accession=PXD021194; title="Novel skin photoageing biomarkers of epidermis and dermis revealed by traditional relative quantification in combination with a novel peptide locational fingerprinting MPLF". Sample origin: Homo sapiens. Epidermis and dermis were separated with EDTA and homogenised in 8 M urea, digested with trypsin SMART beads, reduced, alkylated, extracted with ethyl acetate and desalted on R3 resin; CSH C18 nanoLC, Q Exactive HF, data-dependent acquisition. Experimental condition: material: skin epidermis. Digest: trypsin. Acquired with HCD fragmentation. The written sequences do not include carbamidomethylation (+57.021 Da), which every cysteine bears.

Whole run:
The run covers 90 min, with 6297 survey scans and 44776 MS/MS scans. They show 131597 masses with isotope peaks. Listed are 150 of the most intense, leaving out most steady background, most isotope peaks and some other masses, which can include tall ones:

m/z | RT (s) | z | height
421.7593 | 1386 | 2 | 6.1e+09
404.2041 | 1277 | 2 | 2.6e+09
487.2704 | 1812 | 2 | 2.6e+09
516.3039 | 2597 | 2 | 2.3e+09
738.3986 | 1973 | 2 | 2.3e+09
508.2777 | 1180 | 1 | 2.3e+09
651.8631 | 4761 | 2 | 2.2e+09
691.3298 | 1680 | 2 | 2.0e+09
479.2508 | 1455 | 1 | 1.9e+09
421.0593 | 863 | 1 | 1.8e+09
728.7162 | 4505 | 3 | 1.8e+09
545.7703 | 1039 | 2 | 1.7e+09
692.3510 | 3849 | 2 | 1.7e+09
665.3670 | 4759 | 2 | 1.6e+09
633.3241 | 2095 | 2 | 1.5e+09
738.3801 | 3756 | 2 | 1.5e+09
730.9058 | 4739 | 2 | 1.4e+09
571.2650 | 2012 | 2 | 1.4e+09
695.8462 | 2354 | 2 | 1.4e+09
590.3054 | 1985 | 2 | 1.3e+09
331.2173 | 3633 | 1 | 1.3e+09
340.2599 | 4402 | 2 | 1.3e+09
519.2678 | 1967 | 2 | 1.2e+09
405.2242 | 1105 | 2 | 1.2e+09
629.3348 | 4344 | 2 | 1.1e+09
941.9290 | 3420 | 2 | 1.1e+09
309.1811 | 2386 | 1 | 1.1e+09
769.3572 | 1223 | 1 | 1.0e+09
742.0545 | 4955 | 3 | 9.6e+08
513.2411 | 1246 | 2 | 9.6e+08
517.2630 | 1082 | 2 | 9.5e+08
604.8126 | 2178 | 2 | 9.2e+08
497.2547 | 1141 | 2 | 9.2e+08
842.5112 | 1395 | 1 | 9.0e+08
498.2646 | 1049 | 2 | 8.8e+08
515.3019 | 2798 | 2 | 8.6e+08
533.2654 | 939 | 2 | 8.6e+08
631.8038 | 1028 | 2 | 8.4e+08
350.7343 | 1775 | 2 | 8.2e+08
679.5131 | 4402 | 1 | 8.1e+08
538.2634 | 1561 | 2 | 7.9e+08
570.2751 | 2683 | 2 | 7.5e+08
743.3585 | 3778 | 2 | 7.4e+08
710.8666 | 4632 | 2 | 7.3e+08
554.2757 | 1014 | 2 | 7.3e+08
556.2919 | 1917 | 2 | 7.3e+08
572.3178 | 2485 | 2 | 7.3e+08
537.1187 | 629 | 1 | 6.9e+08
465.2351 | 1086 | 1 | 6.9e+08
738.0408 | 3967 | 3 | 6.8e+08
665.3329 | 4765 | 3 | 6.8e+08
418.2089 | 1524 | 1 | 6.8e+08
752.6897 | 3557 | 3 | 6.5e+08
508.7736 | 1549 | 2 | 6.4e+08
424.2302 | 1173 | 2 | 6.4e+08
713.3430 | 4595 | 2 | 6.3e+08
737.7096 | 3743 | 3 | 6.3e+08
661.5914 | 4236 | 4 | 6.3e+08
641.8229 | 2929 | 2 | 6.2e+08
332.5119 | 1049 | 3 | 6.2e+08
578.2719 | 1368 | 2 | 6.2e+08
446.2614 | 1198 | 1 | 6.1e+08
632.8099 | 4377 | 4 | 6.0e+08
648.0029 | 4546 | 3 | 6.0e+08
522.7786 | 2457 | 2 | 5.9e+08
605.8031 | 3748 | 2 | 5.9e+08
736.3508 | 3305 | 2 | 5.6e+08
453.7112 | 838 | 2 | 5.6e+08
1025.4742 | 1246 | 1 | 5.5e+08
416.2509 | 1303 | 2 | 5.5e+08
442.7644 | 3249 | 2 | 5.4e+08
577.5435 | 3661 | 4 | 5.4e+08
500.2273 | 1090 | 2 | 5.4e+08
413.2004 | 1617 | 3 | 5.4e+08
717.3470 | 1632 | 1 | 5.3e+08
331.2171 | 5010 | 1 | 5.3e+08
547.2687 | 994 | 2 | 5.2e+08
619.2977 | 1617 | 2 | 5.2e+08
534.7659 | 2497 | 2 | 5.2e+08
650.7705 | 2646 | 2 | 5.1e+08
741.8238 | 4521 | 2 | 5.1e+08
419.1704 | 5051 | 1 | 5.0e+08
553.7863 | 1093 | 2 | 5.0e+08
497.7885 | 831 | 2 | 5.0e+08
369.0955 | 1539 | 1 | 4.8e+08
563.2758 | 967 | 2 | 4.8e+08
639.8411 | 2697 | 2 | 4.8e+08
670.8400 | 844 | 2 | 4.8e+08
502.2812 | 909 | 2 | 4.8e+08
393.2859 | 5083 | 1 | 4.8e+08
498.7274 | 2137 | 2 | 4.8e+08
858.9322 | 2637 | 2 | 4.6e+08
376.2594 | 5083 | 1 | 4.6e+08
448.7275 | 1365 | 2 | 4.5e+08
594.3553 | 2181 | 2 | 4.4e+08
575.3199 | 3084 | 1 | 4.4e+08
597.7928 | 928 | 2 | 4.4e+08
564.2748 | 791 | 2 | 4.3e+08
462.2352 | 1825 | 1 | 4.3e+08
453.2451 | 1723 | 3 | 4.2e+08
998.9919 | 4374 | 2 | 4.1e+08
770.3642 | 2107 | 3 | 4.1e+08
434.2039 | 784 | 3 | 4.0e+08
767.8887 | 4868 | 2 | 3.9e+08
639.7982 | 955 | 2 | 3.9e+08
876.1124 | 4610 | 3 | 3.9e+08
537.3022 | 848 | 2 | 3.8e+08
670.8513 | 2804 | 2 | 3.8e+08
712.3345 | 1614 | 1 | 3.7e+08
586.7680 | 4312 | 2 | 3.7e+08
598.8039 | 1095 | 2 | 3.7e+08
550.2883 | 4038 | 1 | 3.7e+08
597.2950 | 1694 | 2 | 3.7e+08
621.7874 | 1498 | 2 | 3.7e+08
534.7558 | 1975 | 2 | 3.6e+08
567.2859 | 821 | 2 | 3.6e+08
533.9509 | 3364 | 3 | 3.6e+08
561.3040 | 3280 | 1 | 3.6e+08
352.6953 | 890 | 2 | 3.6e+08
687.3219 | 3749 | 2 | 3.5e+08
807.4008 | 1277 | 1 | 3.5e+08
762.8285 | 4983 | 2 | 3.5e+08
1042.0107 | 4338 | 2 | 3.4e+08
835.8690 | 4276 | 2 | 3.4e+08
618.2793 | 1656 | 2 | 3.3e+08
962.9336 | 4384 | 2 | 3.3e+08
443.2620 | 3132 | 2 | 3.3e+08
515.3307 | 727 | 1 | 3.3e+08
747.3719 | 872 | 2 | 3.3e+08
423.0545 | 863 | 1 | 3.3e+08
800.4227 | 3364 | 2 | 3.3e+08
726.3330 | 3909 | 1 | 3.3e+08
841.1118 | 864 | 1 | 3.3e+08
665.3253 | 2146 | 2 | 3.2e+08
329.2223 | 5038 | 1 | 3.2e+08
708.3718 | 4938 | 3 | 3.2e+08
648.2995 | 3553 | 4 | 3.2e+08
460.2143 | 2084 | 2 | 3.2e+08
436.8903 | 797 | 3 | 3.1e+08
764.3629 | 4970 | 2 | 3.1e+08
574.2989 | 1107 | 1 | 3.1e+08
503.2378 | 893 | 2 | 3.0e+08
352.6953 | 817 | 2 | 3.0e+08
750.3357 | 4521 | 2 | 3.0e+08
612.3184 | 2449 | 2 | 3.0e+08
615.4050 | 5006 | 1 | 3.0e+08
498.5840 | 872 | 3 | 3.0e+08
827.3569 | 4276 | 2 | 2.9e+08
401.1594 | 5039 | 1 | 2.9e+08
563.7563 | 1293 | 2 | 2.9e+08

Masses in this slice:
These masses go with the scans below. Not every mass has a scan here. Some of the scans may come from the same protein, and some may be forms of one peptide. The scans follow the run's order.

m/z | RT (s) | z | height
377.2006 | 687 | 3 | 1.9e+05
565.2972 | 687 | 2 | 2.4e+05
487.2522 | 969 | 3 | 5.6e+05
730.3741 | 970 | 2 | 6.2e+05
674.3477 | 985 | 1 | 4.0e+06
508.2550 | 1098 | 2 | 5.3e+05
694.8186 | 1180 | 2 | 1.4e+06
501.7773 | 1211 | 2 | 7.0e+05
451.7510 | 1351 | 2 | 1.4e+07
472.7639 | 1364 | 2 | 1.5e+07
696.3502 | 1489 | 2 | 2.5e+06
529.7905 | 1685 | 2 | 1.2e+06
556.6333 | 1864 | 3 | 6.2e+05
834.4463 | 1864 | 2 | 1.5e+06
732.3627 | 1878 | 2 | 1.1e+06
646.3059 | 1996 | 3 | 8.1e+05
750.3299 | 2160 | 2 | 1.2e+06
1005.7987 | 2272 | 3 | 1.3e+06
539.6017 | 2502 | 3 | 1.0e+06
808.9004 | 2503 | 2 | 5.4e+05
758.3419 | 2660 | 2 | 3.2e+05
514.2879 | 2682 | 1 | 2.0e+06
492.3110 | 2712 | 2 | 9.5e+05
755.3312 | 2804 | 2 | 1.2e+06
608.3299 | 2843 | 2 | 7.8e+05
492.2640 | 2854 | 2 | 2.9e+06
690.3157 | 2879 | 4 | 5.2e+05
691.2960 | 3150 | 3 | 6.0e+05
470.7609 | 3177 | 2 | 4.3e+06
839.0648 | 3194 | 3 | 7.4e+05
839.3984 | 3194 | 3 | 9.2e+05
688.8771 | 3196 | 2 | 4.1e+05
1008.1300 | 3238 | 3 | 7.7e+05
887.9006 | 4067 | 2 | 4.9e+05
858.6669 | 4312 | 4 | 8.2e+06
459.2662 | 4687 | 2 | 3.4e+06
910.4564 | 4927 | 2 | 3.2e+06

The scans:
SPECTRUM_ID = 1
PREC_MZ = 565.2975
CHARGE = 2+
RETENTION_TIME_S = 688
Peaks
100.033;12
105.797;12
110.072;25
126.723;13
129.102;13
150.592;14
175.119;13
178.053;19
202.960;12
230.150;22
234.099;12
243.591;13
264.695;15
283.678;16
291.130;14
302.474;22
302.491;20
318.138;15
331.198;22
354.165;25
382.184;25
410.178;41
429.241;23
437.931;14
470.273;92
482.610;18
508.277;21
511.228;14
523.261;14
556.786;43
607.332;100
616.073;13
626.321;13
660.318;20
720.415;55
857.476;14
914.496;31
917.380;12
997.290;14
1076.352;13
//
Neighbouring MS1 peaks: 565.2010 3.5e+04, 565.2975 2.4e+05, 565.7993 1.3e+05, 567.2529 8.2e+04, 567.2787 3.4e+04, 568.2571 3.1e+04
Fragment ions: 175.119 is y1 +R | 470.273 is y4 +PTP | 607.332 is y5 +H | 720.415 is y6 +L | 857.476 is y7 +H | 429.241 is y7 2+ | 914.496 is y8 +G | 508.277 is y9 2+ +T | 410.178 is b4 | 523.261 is b5 +L | 660.318 is b6 +H | 382.184 is a4 | 556.786 is parent-NH3 2+ | 110.072 is imm(H)
First choice: NTGHLHPTPR
How sure: 0.99
Lower-ranked matches: none
Protein: Isoform 3 of Dystonin (DST, Q03001-3)

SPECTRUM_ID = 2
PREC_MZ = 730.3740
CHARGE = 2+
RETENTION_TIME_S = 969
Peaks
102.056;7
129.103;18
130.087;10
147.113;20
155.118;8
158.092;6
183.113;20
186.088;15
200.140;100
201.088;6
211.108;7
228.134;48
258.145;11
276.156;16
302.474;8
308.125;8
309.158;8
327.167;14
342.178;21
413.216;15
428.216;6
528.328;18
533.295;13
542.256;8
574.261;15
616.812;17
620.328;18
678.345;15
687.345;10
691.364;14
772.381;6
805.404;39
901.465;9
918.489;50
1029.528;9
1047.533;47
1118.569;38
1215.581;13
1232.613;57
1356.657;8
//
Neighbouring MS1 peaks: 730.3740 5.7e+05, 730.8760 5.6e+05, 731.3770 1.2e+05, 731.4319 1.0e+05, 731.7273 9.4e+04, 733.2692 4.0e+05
Fragment ions: 147.113 is y1 +K | 276.156 is y2 +E | 533.295 is y4 +KE | 620.328 is y5 +S | 691.364 is y6 +A | 805.404 is y7 +N | 918.489 is y8 +L | 1047.533 is y9 +E | 1118.569 is y10 +A | 1232.613 is y11 +N | 616.812 is y11 2+ | 228.134 is b2 +NL | 342.178 is b3 +N | 413.216 is b4 +A | 542.256 is b5 +E | 129.103 is y1-H2O | 130.087 is y1-NH3 | 258.145 is y2-H2O | 901.465 is y8-NH3 | 1029.528 is y9-H2O | 1215.581 is y11-NH3 | 211.108 is b2-NH3 | 200.140 is a2 | 158.092 is internal NA-CO | 186.088 is internal NA | 201.088 is internal AE | 428.216 is internal LNAE | 102.056 is imm(E)
First choice: NLNAELNASKEEK
How sure: 0.99
Lower-ranked matches: none
Protein: Isoform 3 of Dystonin (DST, Q03001-3)

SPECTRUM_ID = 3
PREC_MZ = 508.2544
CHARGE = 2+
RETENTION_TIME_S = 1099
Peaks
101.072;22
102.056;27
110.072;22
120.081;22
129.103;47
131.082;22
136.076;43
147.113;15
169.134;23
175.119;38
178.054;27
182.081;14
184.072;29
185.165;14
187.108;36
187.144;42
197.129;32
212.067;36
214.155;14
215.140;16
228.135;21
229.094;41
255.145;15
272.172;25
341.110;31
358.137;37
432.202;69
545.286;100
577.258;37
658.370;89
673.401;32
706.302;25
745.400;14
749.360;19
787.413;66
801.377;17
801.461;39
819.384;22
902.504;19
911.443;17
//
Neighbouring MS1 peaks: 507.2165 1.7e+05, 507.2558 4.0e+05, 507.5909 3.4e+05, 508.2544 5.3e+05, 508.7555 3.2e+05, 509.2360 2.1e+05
Fragment ions: 175.119 is y1 +R | 272.172 is y2 +P | 432.202 is y3 +C | 545.286 is y4 +I | 658.370 is y5 +L | 787.413 is y6 +E | 229.094 is b2 +NN | 358.137 is b3 +E | 255.145 is y2-NH3 | 212.067 is b2-NH3 | 341.110 is b3-NH3 | 102.056 is imm(E)
First choice: NNELICPR
How sure: 0.99
Lower-ranked matches: none
Protein: Serine protease inhibitor Kazal-type 5 (SPINK5, Q9NQ38)

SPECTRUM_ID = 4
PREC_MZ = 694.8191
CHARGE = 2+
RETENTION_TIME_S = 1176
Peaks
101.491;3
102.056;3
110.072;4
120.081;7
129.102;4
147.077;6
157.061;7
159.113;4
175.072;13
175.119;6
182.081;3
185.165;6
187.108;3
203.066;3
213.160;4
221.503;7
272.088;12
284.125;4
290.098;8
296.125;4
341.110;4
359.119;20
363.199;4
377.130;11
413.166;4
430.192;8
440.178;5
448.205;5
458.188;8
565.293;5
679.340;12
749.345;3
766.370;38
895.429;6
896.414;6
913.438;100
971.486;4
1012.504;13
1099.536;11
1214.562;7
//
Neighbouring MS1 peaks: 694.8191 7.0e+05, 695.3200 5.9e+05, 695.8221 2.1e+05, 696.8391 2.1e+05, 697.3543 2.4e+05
Fragment ions: 175.119 is y1 +R | 363.199 is y3 +ST | 565.293 is y5 +TT | 679.340 is y6 +N | 766.370 is y7 +S | 913.438 is y8 +F | 1012.504 is y9 +V | 1099.536 is y10 +S | 1214.562 is y11 +D | 175.072 is b2 +SS | 290.098 is b3 +D | 377.130 is b4 +S | 749.345 is y7-NH3 | 895.429 is y8-H2O | 896.414 is y8-NH3 | 157.061 is b2-H2O | 272.088 is b3-H2O | 359.119 is b4-H2O | 458.188 is b5-H2O | 147.077 is a2 | 159.113 is internal SV-CO | 187.108 is internal SV | 203.066 is internal SD | 120.081 is imm(F)
First choice: SSDSVFSNTTSTR
How sure: 0.99
Lower-ranked matches: none
Protein: Isoform 3 of Dystonin (DST, Q03001-3) (or a close relative)

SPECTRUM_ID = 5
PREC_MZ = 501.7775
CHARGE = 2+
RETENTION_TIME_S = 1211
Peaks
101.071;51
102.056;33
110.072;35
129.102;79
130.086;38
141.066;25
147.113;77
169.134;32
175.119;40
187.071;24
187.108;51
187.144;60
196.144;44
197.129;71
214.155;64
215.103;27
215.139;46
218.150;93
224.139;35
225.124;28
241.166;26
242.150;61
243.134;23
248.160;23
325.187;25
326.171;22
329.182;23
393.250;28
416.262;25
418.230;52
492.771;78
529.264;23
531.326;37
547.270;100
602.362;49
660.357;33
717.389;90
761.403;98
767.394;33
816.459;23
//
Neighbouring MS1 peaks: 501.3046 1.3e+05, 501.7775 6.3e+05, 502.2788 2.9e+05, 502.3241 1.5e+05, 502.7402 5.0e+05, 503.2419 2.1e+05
Fragment ions: 147.113 is y1 +K | 218.150 is y2 +A | 418.230 is y4 +AE | 547.270 is y5 +E | 660.357 is y6 +I | 761.403 is y7 +T | 242.150 is b2 +QL | 129.102 is y1-H2O | 130.086 is y1-NH3 | 329.182 is y3-H2O | 529.264 is y5-H2O | 224.139 is b2-H2O | 225.124 is b2-NH3 | 325.187 is b3-H2O | 326.171 is b3-NH3 | 767.394 is b7-H2O | 101.071 is a1 | 214.155 is a2 | 492.771 is parent-H2O 2+ | 187.144 is internal LT-CO | 197.129 is internal LT-H2O | 215.139 is internal LT | 243.134 is internal IE | 102.056 is imm(E)
First choice: QLTIEAEAK
How sure: 0.99
Lower-ranked matches: none
Protein: Isoform 3 of Dystonin (DST, Q03001-3)

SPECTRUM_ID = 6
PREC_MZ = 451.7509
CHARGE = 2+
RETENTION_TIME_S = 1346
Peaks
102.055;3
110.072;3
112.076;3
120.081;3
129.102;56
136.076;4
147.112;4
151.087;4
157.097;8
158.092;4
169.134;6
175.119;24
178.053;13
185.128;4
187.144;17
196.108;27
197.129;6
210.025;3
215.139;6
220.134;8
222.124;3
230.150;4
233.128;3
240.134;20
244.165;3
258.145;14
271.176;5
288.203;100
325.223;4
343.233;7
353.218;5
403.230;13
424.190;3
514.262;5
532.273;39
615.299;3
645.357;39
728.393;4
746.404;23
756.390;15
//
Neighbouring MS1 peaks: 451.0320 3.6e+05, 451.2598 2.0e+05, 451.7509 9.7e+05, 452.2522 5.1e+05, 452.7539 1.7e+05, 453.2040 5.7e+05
Fragment ions: 175.119 is y1 +R | 288.203 is y2 +I | 403.230 is y3 +D | 532.273 is y4 +E | 645.357 is y5 +I | 258.145 is b2 +KE | 615.299 is b5 +IED | 158.092 is y1-NH3 | 271.176 is y2-NH3 | 514.262 is y4-H2O | 756.390 is y6-H2O | 240.134 is b2-H2O | 353.218 is b3-H2O | 230.150 is a2 | 343.233 is a3 | 102.055 is imm(E)
First choice: KEIEDIR
How sure: 0.50
Lower-ranked matches: KEIEDLR 0.50
The I/L forms fit the peaks equally well.
Protein: Kinesin-like protein KIF21A (KIF21A, Q7Z4S6) (or a close relative)

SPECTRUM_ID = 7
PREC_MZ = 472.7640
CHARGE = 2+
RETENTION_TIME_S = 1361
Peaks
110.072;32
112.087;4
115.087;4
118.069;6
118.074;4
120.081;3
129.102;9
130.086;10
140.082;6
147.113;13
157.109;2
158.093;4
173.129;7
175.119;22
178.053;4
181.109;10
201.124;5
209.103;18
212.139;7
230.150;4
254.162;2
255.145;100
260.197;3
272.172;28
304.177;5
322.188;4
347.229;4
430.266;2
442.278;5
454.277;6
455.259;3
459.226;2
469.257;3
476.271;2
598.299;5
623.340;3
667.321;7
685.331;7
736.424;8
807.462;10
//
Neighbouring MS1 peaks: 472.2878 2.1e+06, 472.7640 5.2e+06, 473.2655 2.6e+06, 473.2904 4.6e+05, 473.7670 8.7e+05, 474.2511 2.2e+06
Fragment ions: 147.113 is y1 +K | 260.197 is y2 +I | 347.229 is y3 +S | 476.271 is y4 +E | 623.340 is y5 +F | 736.424 is y6 +L | 807.462 is y7 +A | 209.103 is b2 +HA | 322.188 is b3 +L | 469.257 is b4 +F | 598.299 is b5 +E | 685.331 is b6 +S | 129.102 is y1-H2O | 130.086 is y1-NH3 | 304.177 is b3-H2O | 667.321 is b6-H2O | 181.109 is a2 | 110.072 is imm(H) | 120.081 is imm(F)
First choice: HALFESIK
How sure: 0.99
Lower-ranked matches: none
Protein: Keratinocyte differentiation-associated protein (KRTDAP, P60985) (or a close relative)

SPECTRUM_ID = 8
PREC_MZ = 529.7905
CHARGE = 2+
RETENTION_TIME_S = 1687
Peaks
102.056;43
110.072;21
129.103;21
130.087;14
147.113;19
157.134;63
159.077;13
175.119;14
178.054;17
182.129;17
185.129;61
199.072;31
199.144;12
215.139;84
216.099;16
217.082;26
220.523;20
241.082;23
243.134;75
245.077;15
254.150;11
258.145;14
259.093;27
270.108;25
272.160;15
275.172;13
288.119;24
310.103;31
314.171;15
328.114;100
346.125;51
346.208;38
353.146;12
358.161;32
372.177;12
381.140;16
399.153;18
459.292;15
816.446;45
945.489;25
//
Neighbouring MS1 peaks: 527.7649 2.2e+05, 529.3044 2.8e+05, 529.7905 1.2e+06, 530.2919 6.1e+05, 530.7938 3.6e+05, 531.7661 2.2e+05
Fragment ions: 147.113 is y1 +K | 275.172 is y2 +Q | 346.208 is y3 +A | 459.292 is y4 +I | 816.446 is y7 +DEL | 945.489 is y8 +E | 243.134 is b2 +LE | 358.161 is b3 +D | 129.103 is y1-H2O | 130.087 is y1-NH3 | 258.145 is y2-NH3 | 215.139 is a2 | 102.056 is imm(E)
First choice: LEDELIAQK
How sure: 0.99
Lower-ranked matches: none
Protein: Isoform 3 of Dystonin (DST, Q03001-3)

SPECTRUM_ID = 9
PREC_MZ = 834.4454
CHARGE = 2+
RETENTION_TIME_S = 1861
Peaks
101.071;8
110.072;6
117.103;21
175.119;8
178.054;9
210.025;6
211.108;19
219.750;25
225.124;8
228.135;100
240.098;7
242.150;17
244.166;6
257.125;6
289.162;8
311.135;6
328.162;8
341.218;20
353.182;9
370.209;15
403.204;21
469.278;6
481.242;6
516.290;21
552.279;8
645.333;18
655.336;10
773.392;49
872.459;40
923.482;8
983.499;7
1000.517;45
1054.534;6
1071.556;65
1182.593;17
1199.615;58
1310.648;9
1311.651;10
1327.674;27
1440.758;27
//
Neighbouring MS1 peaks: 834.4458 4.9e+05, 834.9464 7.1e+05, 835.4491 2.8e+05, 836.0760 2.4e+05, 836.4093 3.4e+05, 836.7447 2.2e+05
Fragment ions: 175.119 is y1 +R | 289.162 is y2 +N | 403.204 is y3 +N | 516.290 is y4 +L | 645.333 is y5 +E | 773.392 is y6 +Q | 872.459 is y7 +V | 1000.517 is y8 +Q | 1071.556 is y9 +A | 1199.615 is y10 +Q | 1327.674 is y11 +Q | 1440.758 is y12 +L | 228.135 is b2 +VQ | 341.218 is b3 +L | 469.278 is b4 +Q | 983.499 is y8-NH3 | 1054.534 is y9-NH3 | 1182.593 is y10-NH3 | 1310.648 is y11-NH3 | 655.336 is y11-H2O 2+ | 211.108 is b2-NH3 | 242.150 is internal QL | 257.125 is internal QQ | 328.162 is internal QQA | 370.209 is internal QLQ | 101.071 is imm(Q) | 1311.651 is y11-NH3 isotope
First choice: VQLQQAQVQELNNR
How sure: 0.99
Lower-ranked matches: none
Protein: Isoform 3 of Dystonin (DST, Q03001-3)

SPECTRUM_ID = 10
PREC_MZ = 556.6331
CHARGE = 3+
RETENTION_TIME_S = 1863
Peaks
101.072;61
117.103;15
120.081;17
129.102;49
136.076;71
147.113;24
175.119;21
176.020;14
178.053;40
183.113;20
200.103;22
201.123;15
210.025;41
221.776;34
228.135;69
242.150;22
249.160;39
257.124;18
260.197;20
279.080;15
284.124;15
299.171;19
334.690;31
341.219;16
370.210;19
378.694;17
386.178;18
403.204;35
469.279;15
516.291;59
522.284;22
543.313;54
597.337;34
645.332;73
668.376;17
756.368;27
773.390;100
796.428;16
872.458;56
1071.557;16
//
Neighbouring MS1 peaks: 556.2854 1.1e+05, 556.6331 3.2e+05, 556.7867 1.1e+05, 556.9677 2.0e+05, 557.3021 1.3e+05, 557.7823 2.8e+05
Same neutral mass as scan 9, in a different charge state and at about the same time. Shared peaks include scan 9's b4, y1, y3, y4, y5, y6, y7 and y9.
Fragment ions: 175.119 is y1 +R | 403.204 is y3 +NN | 516.291 is y4 +L | 645.332 is y5 +E | 773.390 is y6 +Q | 872.458 is y7 +V | 1071.557 is y9 +AQ | 228.135 is b2 +VQ | 341.219 is b3 +L | 469.279 is b4 +Q | 597.337 is b5 +Q | 668.376 is b6 +A | 796.428 is b7 +Q | 386.178 is y3-NH3 | 756.368 is y6-NH3 | 200.103 is internal QA | 242.150 is internal QL | 257.124 is internal QQ | 299.171 is internal AQV | 370.210 is internal QLQ | 101.072 is imm(Q)
First choice: VQLQQAQVQELNNR
How sure: 0.99
Lower-ranked matches: none
Protein: Isoform 3 of Dystonin (DST, Q03001-3)

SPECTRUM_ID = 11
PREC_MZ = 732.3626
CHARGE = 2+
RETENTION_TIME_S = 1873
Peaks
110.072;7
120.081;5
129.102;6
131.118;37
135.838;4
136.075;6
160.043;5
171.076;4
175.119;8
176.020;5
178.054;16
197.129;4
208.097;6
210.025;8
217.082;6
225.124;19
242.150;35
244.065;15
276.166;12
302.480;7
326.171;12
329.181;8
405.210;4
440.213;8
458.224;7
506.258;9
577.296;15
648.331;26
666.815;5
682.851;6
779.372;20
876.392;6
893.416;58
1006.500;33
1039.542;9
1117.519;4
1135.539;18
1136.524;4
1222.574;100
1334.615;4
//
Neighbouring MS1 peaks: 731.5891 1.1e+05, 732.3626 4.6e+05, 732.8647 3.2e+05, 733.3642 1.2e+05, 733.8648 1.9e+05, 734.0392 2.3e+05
Fragment ions: 175.119 is y1 +R | 276.166 is y2 +T | 405.210 is y3 +E | 506.258 is y4 +T | 577.296 is y5 +A | 648.331 is y6 +A | 779.372 is y7 +M | 893.416 is y8 +N | 1006.500 is y9 +I | 1135.539 is y10 +E | 1222.574 is y11 +S | 242.150 is b2 +LQ | 329.181 is b3 +S | 458.224 is b4 +E | 876.392 is y8-NH3 | 666.815 is y12-H2O 2+ | 225.124 is b2-NH3 | 440.213 is b4-H2O | 217.082 is internal SE
First choice: LQSEINMAATETR
How sure: 0.99
Lower-ranked matches: none
Protein: Periplakin (PPL, O60437)

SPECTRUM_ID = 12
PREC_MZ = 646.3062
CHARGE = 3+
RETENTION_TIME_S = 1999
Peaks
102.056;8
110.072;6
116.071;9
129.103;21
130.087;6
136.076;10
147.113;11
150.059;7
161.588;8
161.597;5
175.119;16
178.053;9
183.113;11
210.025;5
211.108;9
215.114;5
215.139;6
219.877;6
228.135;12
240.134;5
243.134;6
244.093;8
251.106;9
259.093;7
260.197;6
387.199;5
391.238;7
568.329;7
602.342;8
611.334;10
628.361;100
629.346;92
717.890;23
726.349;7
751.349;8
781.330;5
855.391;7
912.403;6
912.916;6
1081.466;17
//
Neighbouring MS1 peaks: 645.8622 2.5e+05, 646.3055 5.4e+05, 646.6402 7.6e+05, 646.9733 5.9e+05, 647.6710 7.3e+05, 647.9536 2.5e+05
Fragment ions: 147.113 is y1 +K | 260.197 is y2 +L | 391.238 is y3 +M | 751.349 is y6 +CAE | 1081.466 is y9 +SNE | 726.349 is y12 2+ +LEK | 855.391 is y14 2+ +EE | 228.135 is b2 +LN | 129.103 is y1-H2O | 130.087 is y1-NH3 | 211.108 is b2-NH3 | 102.056 is imm(E)
First choice: LNEELEKSNECAEMLK
How sure: 0.99
Lower-ranked matches: none
Protein: Isoform 3 of Dystonin (DST, Q03001-3)

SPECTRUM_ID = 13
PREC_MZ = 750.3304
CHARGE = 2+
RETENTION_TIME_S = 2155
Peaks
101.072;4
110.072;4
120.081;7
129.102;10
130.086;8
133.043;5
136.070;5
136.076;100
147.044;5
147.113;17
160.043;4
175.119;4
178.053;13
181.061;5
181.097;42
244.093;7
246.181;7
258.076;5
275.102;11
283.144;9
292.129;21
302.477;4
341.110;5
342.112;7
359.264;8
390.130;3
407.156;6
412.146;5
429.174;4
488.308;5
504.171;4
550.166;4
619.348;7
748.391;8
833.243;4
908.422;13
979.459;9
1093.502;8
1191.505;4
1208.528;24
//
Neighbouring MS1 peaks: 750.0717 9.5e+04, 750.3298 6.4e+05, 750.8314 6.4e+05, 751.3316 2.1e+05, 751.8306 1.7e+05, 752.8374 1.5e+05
Fragment ions: 147.113 is y1 +K | 246.181 is y2 +V | 359.264 is y3 +L | 488.308 is y4 +E | 619.348 is y5 +M | 748.391 is y6 +E | 908.422 is y7 +C | 979.459 is y8 +A | 1093.502 is y9 +N | 1208.528 is y10 +D | 292.129 is b2 +YQ | 407.156 is b3 +D | 129.102 is y1-H2O | 130.086 is y1-NH3 | 1191.505 is y10-NH3 | 275.102 is b2-NH3 | 390.130 is b3-NH3 | 504.171 is b4-NH3 | 244.093 is internal QD | 429.174 is internal QDNA | 550.166 is internal CEME | 101.072 is imm(Q) | 133.043 is imm(C(cam)) | 136.076 is imm(Y)
First choice: YQDNACEMELVK
How sure: 0.99
Lower-ranked matches: none
Protein: Isoform 3 of Dystonin (DST, Q03001-3)

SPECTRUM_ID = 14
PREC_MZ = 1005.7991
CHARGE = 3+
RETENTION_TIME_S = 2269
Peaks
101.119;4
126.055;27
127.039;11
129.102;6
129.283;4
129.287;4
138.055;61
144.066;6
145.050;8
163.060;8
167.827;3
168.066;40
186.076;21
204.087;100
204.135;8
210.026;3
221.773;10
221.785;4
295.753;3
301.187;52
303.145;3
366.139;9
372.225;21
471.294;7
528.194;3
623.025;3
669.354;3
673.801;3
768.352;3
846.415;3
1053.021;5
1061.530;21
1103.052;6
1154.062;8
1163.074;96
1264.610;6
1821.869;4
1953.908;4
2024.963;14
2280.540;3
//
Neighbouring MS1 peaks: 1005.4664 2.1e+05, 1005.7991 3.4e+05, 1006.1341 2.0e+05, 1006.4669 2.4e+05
Fragment ions: 204.135 is y2 +GK | 301.187 is y3 +P | 372.225 is y4 +A | 471.294 is y5 +V | 846.415 is b7 | 1821.869 is b17 | 129.102 is y1-H2O | 303.145 is b2-NH3 | 138.055 is ox HexNAc fragment | 144.066 is ox HexNAc fragment | 168.066 is ox HexNAc-2H2O | 186.076 is ox HexNAc-H2O | 204.087 is ox HexNAc | 366.139 is ox HexHexNAc | 528.194 is ox Hex2HexNAc | 1061.530 is Y0 2+ | 1163.074 is Y1 2+ | 1264.610 is Y2 2+
First choice: YRPENSVAN[Glycan:HexNAc2Hex3]DTGFTVVAPGK as its M+1 isotope
How sure: 0.90
Lower-ranked matches: none
Protein: Cathepsin L2 (CTSV, O60911)

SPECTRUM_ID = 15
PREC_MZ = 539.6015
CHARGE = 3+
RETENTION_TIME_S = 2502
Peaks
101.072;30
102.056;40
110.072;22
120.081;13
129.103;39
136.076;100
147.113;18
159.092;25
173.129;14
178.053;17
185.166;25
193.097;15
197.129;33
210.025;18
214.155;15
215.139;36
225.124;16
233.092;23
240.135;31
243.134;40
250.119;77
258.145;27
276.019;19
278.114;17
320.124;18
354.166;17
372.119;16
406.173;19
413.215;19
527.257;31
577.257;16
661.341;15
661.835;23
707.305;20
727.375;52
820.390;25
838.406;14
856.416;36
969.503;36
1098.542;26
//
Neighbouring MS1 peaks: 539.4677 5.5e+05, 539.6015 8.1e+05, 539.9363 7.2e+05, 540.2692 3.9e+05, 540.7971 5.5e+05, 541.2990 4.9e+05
Fragment ions: 147.113 is y1 +K | 413.215 is y3 +HE | 527.257 is y4 +N | 727.375 is y6 +SL | 856.416 is y7 +E | 969.503 is y8 +L | 1098.542 is y9 +E | 278.114 is b2 +NY | 406.173 is b3 +Q | 129.103 is y1-H2O | 258.145 is y2-H2O | 838.406 is y7-H2O | 661.341 is y11-H2O 2+ | 661.835 is y11-NH3 2+ | 250.119 is a2 | 215.139 is internal LE-CO | 225.124 is internal LE-H2O | 243.134 is internal LE | 101.072 is imm(Q) | 102.056 is imm(E) | 110.072 is imm(H) | 136.076 is imm(Y)
First choice: NYQLELESLNHEK
How sure: 0.99
Lower-ranked matches: none
Protein: Isoform 3 of Dystonin (DST, Q03001-3)

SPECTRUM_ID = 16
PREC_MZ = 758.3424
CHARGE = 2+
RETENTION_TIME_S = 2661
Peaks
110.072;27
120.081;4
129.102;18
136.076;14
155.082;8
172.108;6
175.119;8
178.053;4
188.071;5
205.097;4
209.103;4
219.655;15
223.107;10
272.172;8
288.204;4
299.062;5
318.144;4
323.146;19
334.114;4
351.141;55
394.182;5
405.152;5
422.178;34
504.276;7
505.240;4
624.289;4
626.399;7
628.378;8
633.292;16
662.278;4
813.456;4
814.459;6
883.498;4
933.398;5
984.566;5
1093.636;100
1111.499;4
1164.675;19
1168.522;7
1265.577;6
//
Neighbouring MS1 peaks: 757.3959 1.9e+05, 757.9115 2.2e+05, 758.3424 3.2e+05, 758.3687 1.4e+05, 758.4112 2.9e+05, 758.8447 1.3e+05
Fragment ions: 205.097 is y1 +W | 505.240 is y4 +GDK | 1111.499 is y9 | 1168.522 is y10 +G | 1265.577 is y11 +P | 633.292 is y11 2+ | 624.289 is y11-H2O 2+ | 223.107 is a2 | 136.076 is imm(Y)
First choice: YSPGYNTEVGDKW
How sure: 0.90
Lower-ranked matches: none
Protein: NADH dehydrogenase [ubiquinone] 1 alpha subcomplex subunit 10, mitochondrial (NDUFA10, O95299)

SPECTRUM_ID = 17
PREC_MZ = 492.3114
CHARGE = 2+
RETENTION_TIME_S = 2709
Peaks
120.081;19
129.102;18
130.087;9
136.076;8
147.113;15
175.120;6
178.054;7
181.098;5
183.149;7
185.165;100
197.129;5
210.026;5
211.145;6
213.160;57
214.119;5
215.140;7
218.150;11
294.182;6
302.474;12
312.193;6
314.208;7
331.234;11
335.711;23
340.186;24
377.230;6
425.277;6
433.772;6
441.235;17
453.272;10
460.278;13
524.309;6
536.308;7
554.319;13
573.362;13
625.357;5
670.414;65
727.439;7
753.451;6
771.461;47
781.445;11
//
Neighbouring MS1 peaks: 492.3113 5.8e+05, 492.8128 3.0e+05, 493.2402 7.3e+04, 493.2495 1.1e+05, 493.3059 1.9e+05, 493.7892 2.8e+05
Fragment ions: 147.113 is y1 +K | 218.150 is y2 +A | 331.234 is y3 +I | 460.278 is y4 +E | 573.362 is y5 +L | 670.414 is y6 +P | 335.711 is y6 2+ | 771.461 is y7 +T | 213.160 is b2 +VL | 314.208 is b3 +T | 129.102 is y1-H2O | 130.087 is y1-NH3 | 753.451 is y7-H2O | 377.230 is y7-H2O 2+ | 433.772 is y8-H2O 2+ | 185.165 is a2 | 183.149 is internal PL-CO | 197.129 is internal LT-H2O | 211.145 is internal PL | 215.140 is internal LT | 294.182 is internal LTP-H2O | 312.193 is internal LTP | 340.186 is internal PLE | 425.277 is internal LTPL | 441.235 is internal TPLE | 453.272 is internal PLEI | 524.309 is internal PLEIA
First choice: VLTPLEIAK
How sure: 0.99
Lower-ranked matches: none
Protein: Isoform 3 of Dystonin (DST, Q03001-3)

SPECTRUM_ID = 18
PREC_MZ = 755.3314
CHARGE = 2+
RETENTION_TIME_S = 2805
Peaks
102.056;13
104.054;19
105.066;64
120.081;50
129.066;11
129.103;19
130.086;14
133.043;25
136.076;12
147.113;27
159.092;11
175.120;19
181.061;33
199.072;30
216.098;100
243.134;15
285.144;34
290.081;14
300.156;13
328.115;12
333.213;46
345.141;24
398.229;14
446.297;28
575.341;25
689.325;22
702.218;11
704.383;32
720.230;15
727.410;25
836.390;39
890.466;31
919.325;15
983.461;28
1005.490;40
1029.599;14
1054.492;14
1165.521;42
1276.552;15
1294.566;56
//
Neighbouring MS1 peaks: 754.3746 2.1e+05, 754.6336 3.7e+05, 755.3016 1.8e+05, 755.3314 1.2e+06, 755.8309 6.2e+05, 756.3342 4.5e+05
Fragment ions: 147.113 is y1 +K | 333.213 is y3 +SV | 446.297 is y4 +I | 575.341 is y5 +E | 704.383 is y6 +E | 890.466 is y7 +W | 1005.490 is y8 +D | 1165.521 is y9 +C | 1294.566 is y10 +E | 216.098 is b2 +SQ | 345.141 is b3 +E | 129.103 is y1-H2O | 130.086 is y1-NH3 | 1276.552 is y10-H2O | 199.072 is b2-NH3 | 328.115 is b3-NH3 | 243.134 is internal EI | 290.081 is internal EC | 102.056 is imm(E) | 133.043 is imm(C(cam)) | 159.092 is imm(W)
First choice: SQECDWEEISVK
How sure: 0.99
Lower-ranked matches: none
Protein: Periplakin (PPL, O60437)

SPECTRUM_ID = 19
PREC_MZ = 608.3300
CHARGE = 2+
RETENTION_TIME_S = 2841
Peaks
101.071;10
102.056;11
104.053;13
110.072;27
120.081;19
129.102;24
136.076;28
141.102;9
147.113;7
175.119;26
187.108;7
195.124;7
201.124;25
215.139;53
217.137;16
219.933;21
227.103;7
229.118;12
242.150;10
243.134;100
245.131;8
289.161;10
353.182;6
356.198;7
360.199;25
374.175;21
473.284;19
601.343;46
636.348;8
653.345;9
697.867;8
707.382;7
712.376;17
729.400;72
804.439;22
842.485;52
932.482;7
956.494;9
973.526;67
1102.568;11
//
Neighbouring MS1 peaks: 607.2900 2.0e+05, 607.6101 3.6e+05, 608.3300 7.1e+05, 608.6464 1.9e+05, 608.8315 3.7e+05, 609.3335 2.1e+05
Fragment ions: 175.119 is y1 +R | 289.161 is y2 +N | 360.199 is y3 +A | 473.284 is y4 +I | 601.343 is y5 +Q | 729.400 is y6 +Q | 842.485 is y7 +L | 973.526 is y8 +M | 1102.568 is y9 +E | 243.134 is b2 +LE | 374.175 is b3 +M | 712.376 is y6-NH3 | 956.494 is y8-NH3 | 215.139 is a2 | 217.137 is internal ML-CO | 242.150 is internal LQ | 245.131 is internal ML | 101.071 is imm(Q) | 102.056 is imm(E) | 104.053 is imm(M)
First choice: LEMLQQIANR
How sure: 0.99
Lower-ranked matches: none
Protein: Isoform 3 of Dystonin (DST, Q03001-3) (or a close relative)

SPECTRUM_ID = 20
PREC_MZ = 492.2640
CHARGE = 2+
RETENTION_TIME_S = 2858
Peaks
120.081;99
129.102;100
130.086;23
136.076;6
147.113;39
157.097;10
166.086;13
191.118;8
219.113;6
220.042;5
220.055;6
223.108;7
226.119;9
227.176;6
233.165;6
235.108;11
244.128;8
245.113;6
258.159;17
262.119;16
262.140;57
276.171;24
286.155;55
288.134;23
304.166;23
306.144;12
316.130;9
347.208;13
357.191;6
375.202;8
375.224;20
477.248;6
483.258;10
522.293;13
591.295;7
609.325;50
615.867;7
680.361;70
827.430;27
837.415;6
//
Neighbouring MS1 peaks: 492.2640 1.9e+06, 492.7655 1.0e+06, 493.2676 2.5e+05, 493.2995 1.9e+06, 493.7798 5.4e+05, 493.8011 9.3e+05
Fragment ions: 147.113 is y1 +K | 262.140 is y2 +D | 522.293 is y4 +IF | 609.325 is y5 +S | 680.361 is y6 +A | 304.166 is b2 +[Carbamyl]-FL | 375.202 is b3 +A | 837.415 is b7 | 129.102 is y1-H2O | 130.086 is y1-NH3 | 244.128 is y2-H2O | 245.113 is y2-NH3 | 286.155 is b2-H2O | 357.191 is b3-H2O | 276.171 is a2 | 347.208 is a3 | 483.258 is parent-H2O 2+ | 120.081 is imm(F)
First choice: [Carbamyl]-FLASIFDK
How sure: 0.75
Lower-ranked matches: [Carbamyl]-FLASFIDK 0.05
These differ by one swap of neighbours.
Protein: Ubiquitin-conjugating enzyme E2 Q2 (UBE2Q2, Q8WVN8), if the peptide is right

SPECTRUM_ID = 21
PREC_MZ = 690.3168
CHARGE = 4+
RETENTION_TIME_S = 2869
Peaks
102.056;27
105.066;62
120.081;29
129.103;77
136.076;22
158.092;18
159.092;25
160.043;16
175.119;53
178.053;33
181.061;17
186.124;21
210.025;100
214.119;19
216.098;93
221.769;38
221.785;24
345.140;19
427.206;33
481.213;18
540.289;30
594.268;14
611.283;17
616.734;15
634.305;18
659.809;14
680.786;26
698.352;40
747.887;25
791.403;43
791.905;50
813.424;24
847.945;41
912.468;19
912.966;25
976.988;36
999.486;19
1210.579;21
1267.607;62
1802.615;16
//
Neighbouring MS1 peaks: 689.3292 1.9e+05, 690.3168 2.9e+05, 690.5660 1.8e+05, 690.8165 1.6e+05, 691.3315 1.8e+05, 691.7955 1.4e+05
Fragment ions: 175.119 is y1 +R | 427.206 is y3 +HD | 540.289 is y4 +I | 813.424 is y7 +SSV | 999.486 is y9 +GE | 1210.579 is y11 +PN | 1267.607 is y12 +G | 634.305 is y12 2+ | 698.352 is y13 2+ +K | 747.887 is y14 2+ +V | 791.403 is y15 2+ +S | 847.945 is y16 2+ +I | 912.468 is y17 2+ +E | 976.988 is y18 2+ +E | 216.098 is b2 +SQ | 345.140 is b3 +E | 158.092 is y1-NH3 | 186.124 is internal KG | 102.056 is imm(E) | 159.092 is imm(W) | 791.905 is y15 2+ isotope | 912.966 is y17 2+ isotope
First choice: SQECDWEEISVKGPNGESSVIHDR
How sure: 0.99
Lower-ranked matches: none
Protein: Periplakin (PPL, O60437)

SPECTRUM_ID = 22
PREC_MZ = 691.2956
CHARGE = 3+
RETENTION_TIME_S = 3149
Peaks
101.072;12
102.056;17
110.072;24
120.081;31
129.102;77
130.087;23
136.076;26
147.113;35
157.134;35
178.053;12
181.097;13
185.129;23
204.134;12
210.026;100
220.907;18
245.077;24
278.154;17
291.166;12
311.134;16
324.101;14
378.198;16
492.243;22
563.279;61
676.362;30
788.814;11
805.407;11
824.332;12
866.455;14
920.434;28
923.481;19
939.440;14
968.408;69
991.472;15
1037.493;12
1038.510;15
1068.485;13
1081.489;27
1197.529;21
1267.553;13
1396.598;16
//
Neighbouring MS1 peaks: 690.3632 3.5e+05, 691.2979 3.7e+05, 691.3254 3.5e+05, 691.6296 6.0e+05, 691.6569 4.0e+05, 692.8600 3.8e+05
Fragment ions: 147.113 is y1 +K | 278.154 is y2 +M | 1037.493 is y8 | 1197.529 is y9 +C | 788.814 is b12 2+ | 824.332 is b13 2+ +A | 129.102 is y1-H2O | 130.087 is y1-NH3 | 101.072 is imm(Q) | 102.056 is imm(E) | 110.072 is imm(H) | 120.081 is imm(F)
First choice: KNEDQEMCHEFQAFMK
How sure: 0.90
Lower-ranked matches: none
Protein: Serine protease inhibitor Kazal-type 5 (SPINK5, Q9NQ38)

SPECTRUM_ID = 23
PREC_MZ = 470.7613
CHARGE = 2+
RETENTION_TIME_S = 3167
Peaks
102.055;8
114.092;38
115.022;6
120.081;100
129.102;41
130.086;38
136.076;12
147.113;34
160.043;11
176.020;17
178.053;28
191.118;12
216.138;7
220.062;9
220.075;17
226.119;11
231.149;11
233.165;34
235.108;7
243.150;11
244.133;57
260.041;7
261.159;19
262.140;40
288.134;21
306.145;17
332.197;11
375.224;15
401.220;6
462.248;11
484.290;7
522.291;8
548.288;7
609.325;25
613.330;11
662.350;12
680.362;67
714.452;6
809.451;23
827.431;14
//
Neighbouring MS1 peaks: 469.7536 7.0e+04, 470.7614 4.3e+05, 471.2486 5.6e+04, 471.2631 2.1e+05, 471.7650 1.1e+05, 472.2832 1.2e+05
Fragment ions: 147.113 is y1 +K | 262.140 is y2 +D | 522.291 is y4 +IF | 609.325 is y5 +S | 680.362 is y6 +A | 261.159 is b2 +FL | 332.197 is b3 +A | 129.102 is y1-H2O | 130.086 is y1-NH3 | 662.350 is y6-H2O | 243.150 is b2-H2O | 401.220 is b4-H2O | 233.165 is a2 | 462.248 is parent-NH3 2+ | 120.081 is imm(F)
First choice: FLASIFDK
How sure: 0.95
Lower-ranked matches: none
Protein: Ubiquitin-conjugating enzyme E2 Q2 (UBE2Q2, Q8WVN8)

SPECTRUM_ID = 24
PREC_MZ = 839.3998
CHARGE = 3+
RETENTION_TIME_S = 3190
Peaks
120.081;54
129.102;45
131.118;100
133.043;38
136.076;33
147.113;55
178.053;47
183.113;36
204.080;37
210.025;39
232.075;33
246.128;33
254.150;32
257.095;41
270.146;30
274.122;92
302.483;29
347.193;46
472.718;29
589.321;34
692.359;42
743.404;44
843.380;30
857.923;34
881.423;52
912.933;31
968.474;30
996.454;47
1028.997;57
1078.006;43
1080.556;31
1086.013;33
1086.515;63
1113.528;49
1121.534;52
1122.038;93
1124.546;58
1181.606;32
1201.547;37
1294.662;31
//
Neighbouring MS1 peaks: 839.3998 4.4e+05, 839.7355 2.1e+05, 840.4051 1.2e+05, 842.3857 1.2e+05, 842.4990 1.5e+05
Fragment ions: 147.113 is y1 +K | 347.193 is y3 +AE | 589.321 is y5 +LE | 881.423 is y7 +YE | 996.454 is y8 +D | 1124.546 is y9 +K | 1294.662 is y11 +AV | 1028.997 is y17 2+ | 1086.013 is y18 2+ +N | 1121.534 is y19 2+ +A | 1201.547 is y20 2+ +C | 274.122 is b2 +IC | 129.102 is y1-H2O | 912.933 is y15-NH3 2+ | 246.128 is a2 | 133.043 is imm(C(cam)) | 136.076 is imm(Y) | 1086.515 is y18 2+ isotope | 1122.038 is y19 2+ isotope
First choice: ICANSQQYQQAVKDYELEAEK as its M+1 isotope
How sure: 0.99
Lower-ranked matches: none
Protein: Periplakin (PPL, O60437)

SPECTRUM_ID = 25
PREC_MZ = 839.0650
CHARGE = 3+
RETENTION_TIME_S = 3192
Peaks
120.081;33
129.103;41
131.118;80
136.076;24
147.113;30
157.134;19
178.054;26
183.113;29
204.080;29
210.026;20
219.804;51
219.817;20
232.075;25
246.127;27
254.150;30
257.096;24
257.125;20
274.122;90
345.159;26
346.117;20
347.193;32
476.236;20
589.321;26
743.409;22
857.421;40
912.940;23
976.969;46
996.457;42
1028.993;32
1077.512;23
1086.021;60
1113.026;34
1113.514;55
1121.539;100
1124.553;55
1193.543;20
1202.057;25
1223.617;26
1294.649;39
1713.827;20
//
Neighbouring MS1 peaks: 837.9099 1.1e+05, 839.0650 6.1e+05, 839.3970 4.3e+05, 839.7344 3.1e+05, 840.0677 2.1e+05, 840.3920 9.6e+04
Fragment ions: 147.113 is y1 +K | 347.193 is y3 +AE | 476.236 is y4 +E | 589.321 is y5 +L | 996.457 is y8 +DYE | 1124.553 is y9 +K | 1223.617 is y10 +V | 1294.649 is y11 +A | 1713.827 is y14 +YQQ | 857.421 is y14 2+ | 1028.993 is y17 2+ +SQQ | 1086.021 is y18 2+ +N | 1121.539 is y19 2+ +A | 274.122 is b2 +IC | 345.159 is b3 +A | 129.103 is y1-H2O | 912.940 is y15-NH3 2+ | 976.969 is y16-NH3 2+ | 1077.512 is y18-NH3 2+ | 1113.026 is y19-NH3 2+ | 246.127 is a2 | 204.080 is internal CA-CO | 232.075 is internal CA | 257.125 is internal QQ | 346.117 is internal CAN | 136.076 is imm(Y)
First choice: ICANSQQYQQAVKDYELEAEK
How sure: 0.99
Lower-ranked matches: none
Protein: Periplakin (PPL, O60437)

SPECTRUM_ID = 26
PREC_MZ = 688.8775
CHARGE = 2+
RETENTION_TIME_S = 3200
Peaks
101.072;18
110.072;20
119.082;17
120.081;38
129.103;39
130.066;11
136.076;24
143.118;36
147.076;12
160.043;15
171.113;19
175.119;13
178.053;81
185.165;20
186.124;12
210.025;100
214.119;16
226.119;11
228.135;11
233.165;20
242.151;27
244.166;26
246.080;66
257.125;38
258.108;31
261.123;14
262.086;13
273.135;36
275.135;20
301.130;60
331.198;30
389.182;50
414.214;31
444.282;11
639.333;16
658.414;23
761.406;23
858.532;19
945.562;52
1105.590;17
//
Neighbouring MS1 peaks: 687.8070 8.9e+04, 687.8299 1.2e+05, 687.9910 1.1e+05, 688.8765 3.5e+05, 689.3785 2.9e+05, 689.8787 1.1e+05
Fragment ions: 244.166 is y2 +PK | 331.198 is y3 +S | 444.282 is y4 +L | 658.414 is y6 +TI | 858.532 is y8 +SI | 945.562 is y9 +S | 1105.590 is y10 +C | 171.113 is b2 +GL | 129.103 is y1-H2O | 143.118 is a2
First choice: GLTCSSITILSPK
How sure: 0.99
Lower-ranked matches: none
Protein: Kallikrein-10 (KLK10, O43240)

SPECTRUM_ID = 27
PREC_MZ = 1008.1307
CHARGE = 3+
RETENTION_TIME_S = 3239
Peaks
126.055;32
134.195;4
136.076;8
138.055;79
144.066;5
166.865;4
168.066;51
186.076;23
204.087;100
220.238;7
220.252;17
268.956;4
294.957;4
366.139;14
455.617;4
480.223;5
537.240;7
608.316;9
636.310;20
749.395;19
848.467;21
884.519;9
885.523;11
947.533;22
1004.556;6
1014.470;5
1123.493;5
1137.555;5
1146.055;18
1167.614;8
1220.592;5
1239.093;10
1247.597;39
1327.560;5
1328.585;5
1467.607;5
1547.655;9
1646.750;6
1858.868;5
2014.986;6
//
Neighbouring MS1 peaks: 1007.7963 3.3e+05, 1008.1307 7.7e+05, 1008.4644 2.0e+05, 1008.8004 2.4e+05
Fragment ions: 480.223 is b4 | 537.240 is b5 +G | 636.310 is b6 +V | 749.395 is b7 +L | 848.467 is b8 +V | 947.533 is b9 +V | 1004.556 is b10 +G | 1167.614 is b11 +Y | 1327.560 is y13-NH3 | 608.316 is a6 | 138.055 is ox HexNAc fragment | 144.066 is ox HexNAc fragment | 168.066 is ox HexNAc-2H2O | 186.076 is ox HexNAc-H2O | 204.087 is ox HexNAc | 366.139 is ox HexHexNAc | 1146.055 is Y0 2+ | 1247.597 is Y1 2+ | 136.076 is imm(Y)
First choice: NLDHGVLVVGYGFEGANSN[Glycan:HexNAc2Hex2]NSK as its M+1 isotope
How sure: 0.90
Lower-ranked matches: none
Protein: Cathepsin L2 (CTSV, O60911)

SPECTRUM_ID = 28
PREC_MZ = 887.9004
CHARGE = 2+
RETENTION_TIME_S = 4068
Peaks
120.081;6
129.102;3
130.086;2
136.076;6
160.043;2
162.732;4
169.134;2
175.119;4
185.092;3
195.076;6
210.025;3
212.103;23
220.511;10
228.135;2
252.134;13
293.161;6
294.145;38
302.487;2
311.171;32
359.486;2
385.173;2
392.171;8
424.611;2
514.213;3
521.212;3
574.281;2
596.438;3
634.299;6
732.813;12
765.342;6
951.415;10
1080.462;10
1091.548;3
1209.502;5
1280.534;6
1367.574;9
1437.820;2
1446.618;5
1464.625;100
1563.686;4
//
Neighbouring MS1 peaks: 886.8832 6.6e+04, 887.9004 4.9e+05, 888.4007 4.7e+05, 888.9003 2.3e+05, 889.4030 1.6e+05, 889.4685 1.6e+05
Fragment ions: 175.119 is y1 +R | 392.171 is y3 +GC | 521.212 is y4 +E | 634.299 is y5 +L | 765.342 is y6 +M | 951.415 is y7 +W | 1080.462 is y8 +E | 1209.502 is y9 +E | 1280.534 is y10 +A | 1367.574 is y11 +S | 1464.625 is y12 +P | 732.813 is y12 2+ | 1563.686 is y13 +V | 212.103 is b2 +NP | 311.171 is b3 +V | 1446.618 is y12-H2O | 195.076 is b2-NH3 | 293.161 is b3-H2O | 294.145 is b3-NH3 | 185.092 is internal PS | 385.173 is internal PSAE | 514.213 is internal PSAEE
First choice: NPVPSAEEWMLEGCR
How sure: 0.99
Lower-ranked matches: none
Protein: Isoform 3 of Dystonin (DST, Q03001-3)

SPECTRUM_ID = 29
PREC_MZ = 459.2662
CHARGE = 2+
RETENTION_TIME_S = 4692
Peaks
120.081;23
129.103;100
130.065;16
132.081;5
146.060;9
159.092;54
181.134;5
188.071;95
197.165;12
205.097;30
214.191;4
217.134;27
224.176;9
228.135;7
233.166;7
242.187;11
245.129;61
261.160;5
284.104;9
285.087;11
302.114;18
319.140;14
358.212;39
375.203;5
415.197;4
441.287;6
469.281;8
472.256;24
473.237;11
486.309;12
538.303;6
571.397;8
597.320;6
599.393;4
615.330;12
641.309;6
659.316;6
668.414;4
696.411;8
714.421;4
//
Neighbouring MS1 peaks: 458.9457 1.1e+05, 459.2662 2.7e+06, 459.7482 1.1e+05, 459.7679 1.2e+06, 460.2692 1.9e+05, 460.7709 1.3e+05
Fragment ions: 205.097 is y1 +W | 319.140 is y2 +N | 242.187 is b2 +KL | 486.309 is b4 +PF | 599.393 is b5 +L | 302.114 is y2-NH3 | 415.197 is y3-NH3 | 659.316 is y5-NH3 | 224.176 is b2-H2O | 469.281 is b4-NH3 | 696.411 is b6-NH3 | 214.191 is a2 | 571.397 is a5 | 358.212 is internal LPF | 375.203 is internal FLN | 472.256 is internal PFLN | 120.081 is imm(F) | 159.092 is imm(W)
First choice: KLPFLNW
How sure: 0.75
Lower-ranked matches: KIPFINW 0.20
The I/L forms fit the peaks equally well.
Protein: Keratinocyte differentiation-associated protein (KRTDAP, P60985) (or a close relative)

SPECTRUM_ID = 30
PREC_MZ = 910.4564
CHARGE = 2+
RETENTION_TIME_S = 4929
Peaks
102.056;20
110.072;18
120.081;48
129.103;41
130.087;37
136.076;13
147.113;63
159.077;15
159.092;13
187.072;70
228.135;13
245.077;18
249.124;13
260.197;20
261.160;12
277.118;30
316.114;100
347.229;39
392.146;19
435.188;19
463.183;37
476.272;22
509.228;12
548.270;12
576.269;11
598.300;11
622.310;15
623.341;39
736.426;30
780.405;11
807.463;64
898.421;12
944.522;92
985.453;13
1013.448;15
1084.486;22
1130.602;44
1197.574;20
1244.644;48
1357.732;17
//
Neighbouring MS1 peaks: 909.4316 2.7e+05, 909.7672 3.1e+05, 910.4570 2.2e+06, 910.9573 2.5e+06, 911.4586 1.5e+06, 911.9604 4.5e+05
Relative to scan 7, the neutral mass is about 875.38 Da heavier. Recurring here: scan 7's y1, y2, y3, y4, y5, y6 and y7. Moved by the same mass: scan 7's b2 to 1084.486 (b9 here), b3 to 1197.574 (b10 here).
Fragment ions: 147.113 is y1 +K | 260.197 is y2 +I | 347.229 is y3 +S | 476.272 is y4 +E | 623.341 is y5 +F | 736.426 is y6 +L | 807.463 is y7 +A | 944.522 is y8 +H | 1130.602 is y9 +W | 1244.644 is y10 +N | 1357.732 is y11 +L | 187.072 is b2 +AD | 316.114 is b3 +E | 463.183 is b4 +F | 576.269 is b5 +L | 1013.448 is b8 +NWH | 1084.486 is b9 +A | 1197.574 is b10 +L | 129.103 is y1-H2O | 130.087 is y1-NH3 | 159.077 is a2 | 435.188 is a4 | 548.270 is a5 | 985.453 is a8 | 228.135 is internal LN | 245.077 is internal DE | 249.124 is internal EF-CO | 261.160 is internal FL | 277.118 is internal EF | 392.146 is internal DEF | 509.228 is internal NWHA | 102.056 is imm(E) | 110.072 is imm(H) | 120.081 is imm(F) | 159.092 is imm(W)
First choice: ADEFLNWHALFESIK
How sure: 0.99
Lower-ranked matches: none
Protein: Keratinocyte differentiation-associated protein (KRTDAP, P60985) (or a close relative)

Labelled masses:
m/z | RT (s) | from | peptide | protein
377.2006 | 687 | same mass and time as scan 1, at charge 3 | NTGHLHPTPR | DST
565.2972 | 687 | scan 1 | NTGHLHPTPR | DST
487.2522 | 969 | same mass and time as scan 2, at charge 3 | NLNAELNASKEEK | DST
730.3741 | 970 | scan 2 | NLNAELNASKEEK | DST
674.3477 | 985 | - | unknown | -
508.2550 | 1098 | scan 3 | NNELICPR | SPINK5
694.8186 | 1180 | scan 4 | SSDSVFSNTTSTR | DST (or a close relative)
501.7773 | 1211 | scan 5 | QLTIEAEAK | DST
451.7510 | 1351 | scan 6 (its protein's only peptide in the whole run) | KEIEDIR (I or L uncertain) | KIF21A (or a close relative) (rests on one peptide)
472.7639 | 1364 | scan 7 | HALFESIK | KRTDAP (or a close relative)
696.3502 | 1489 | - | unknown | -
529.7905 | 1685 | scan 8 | LEDELIAQK | DST
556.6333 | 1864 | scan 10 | VQLQQAQVQELNNR | DST
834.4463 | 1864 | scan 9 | VQLQQAQVQELNNR | DST
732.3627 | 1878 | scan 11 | LQSEINMAATETR | PPL
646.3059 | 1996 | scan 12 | LNEELEKSNECAEMLK | DST
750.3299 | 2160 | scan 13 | YQDNACEMELVK | DST
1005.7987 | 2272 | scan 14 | YRPENSVAN[Glycan:HexNAc2Hex3]DTGFTVVAPGK as its M+1 isotope | CTSV
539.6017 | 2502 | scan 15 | NYQLELESLNHEK | DST
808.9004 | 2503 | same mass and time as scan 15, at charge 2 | NYQLELESLNHEK | DST
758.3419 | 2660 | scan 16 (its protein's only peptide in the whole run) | YSPGYNTEVGDKW | NDUFA10 (rests on one peptide)
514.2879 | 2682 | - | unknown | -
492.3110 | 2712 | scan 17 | VLTPLEIAK | DST
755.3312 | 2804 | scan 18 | SQECDWEEISVK | PPL
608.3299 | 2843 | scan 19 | LEMLQQIANR | DST (or a close relative)
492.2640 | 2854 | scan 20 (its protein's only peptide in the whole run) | [Carbamyl]-FLASIFDK (uncertain) | UBE2Q2, if the peptide is right (rests on one peptide)
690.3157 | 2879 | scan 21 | SQECDWEEISVKGPNGESSVIHDR | PPL
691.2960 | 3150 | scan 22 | KNEDQEMCHEFQAFMK | SPINK5
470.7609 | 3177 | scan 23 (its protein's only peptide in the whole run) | FLASIFDK | UBE2Q2 (rests on one peptide)
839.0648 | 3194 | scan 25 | ICANSQQYQQAVKDYELEAEK | PPL
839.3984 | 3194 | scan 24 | ICANSQQYQQAVKDYELEAEK as its M+1 isotope | PPL
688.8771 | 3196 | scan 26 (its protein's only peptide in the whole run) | GLTCSSITILSPK | KLK10 (rests on one peptide)
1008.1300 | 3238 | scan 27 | NLDHGVLVVGYGFEGANSN[Glycan:HexNAc2Hex2]NSK as its M+1 isotope | CTSV
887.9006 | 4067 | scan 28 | NPVPSAEEWMLEGCR | DST
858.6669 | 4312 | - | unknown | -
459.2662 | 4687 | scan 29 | KLPFLNW (I or L uncertain) | KRTDAP (or a close relative)
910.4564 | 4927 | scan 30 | ADEFLNWHALFESIK | KRTDAP (or a close relative)

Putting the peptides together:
- Scans 1, 2, 4, 5, 8, 9, 10, 12, 13, 15, 17, 19 and 28: 12 peptides of Isoform 3 of Dystonin (DST, Q03001-3). These scans cover residues 10-22, 57-66, 1219-1227, 1468-1480, 1558-1573, 1683-1695, 1702-1715, 1831-1839, 1899-1908, 1999-2019 and 2037-2051 of its 2649 residues. 2 of the peptides could also come from a close relative.
- Scans 3 and 22: 2 peptides of Serine protease inhibitor Kazal-type 5 (SPINK5, Q9NQ38). These scans cover residues 23-38 and 925-932 of its 1064 residues.
- Scans 7, 29 and 30: 3 peptides of Keratinocyte differentiation-associated protein (KRTDAP, P60985). These scans cover residues 60-74 and 76-82 of its 99 residues. 1 of the peptides could also come from a close relative.
- Scans 11, 18, 21, 24 and 25: 4 peptides of Periplakin (PPL, O60437). These scans cover residues 787-807, 1582-1594 and 1690-1713 of its 1756 residues.
- Scans 14 and 27: 2 peptides of Cathepsin L2 (CTSV, O60911). These scans cover residues 213-232 and 274-295 of its 334 residues.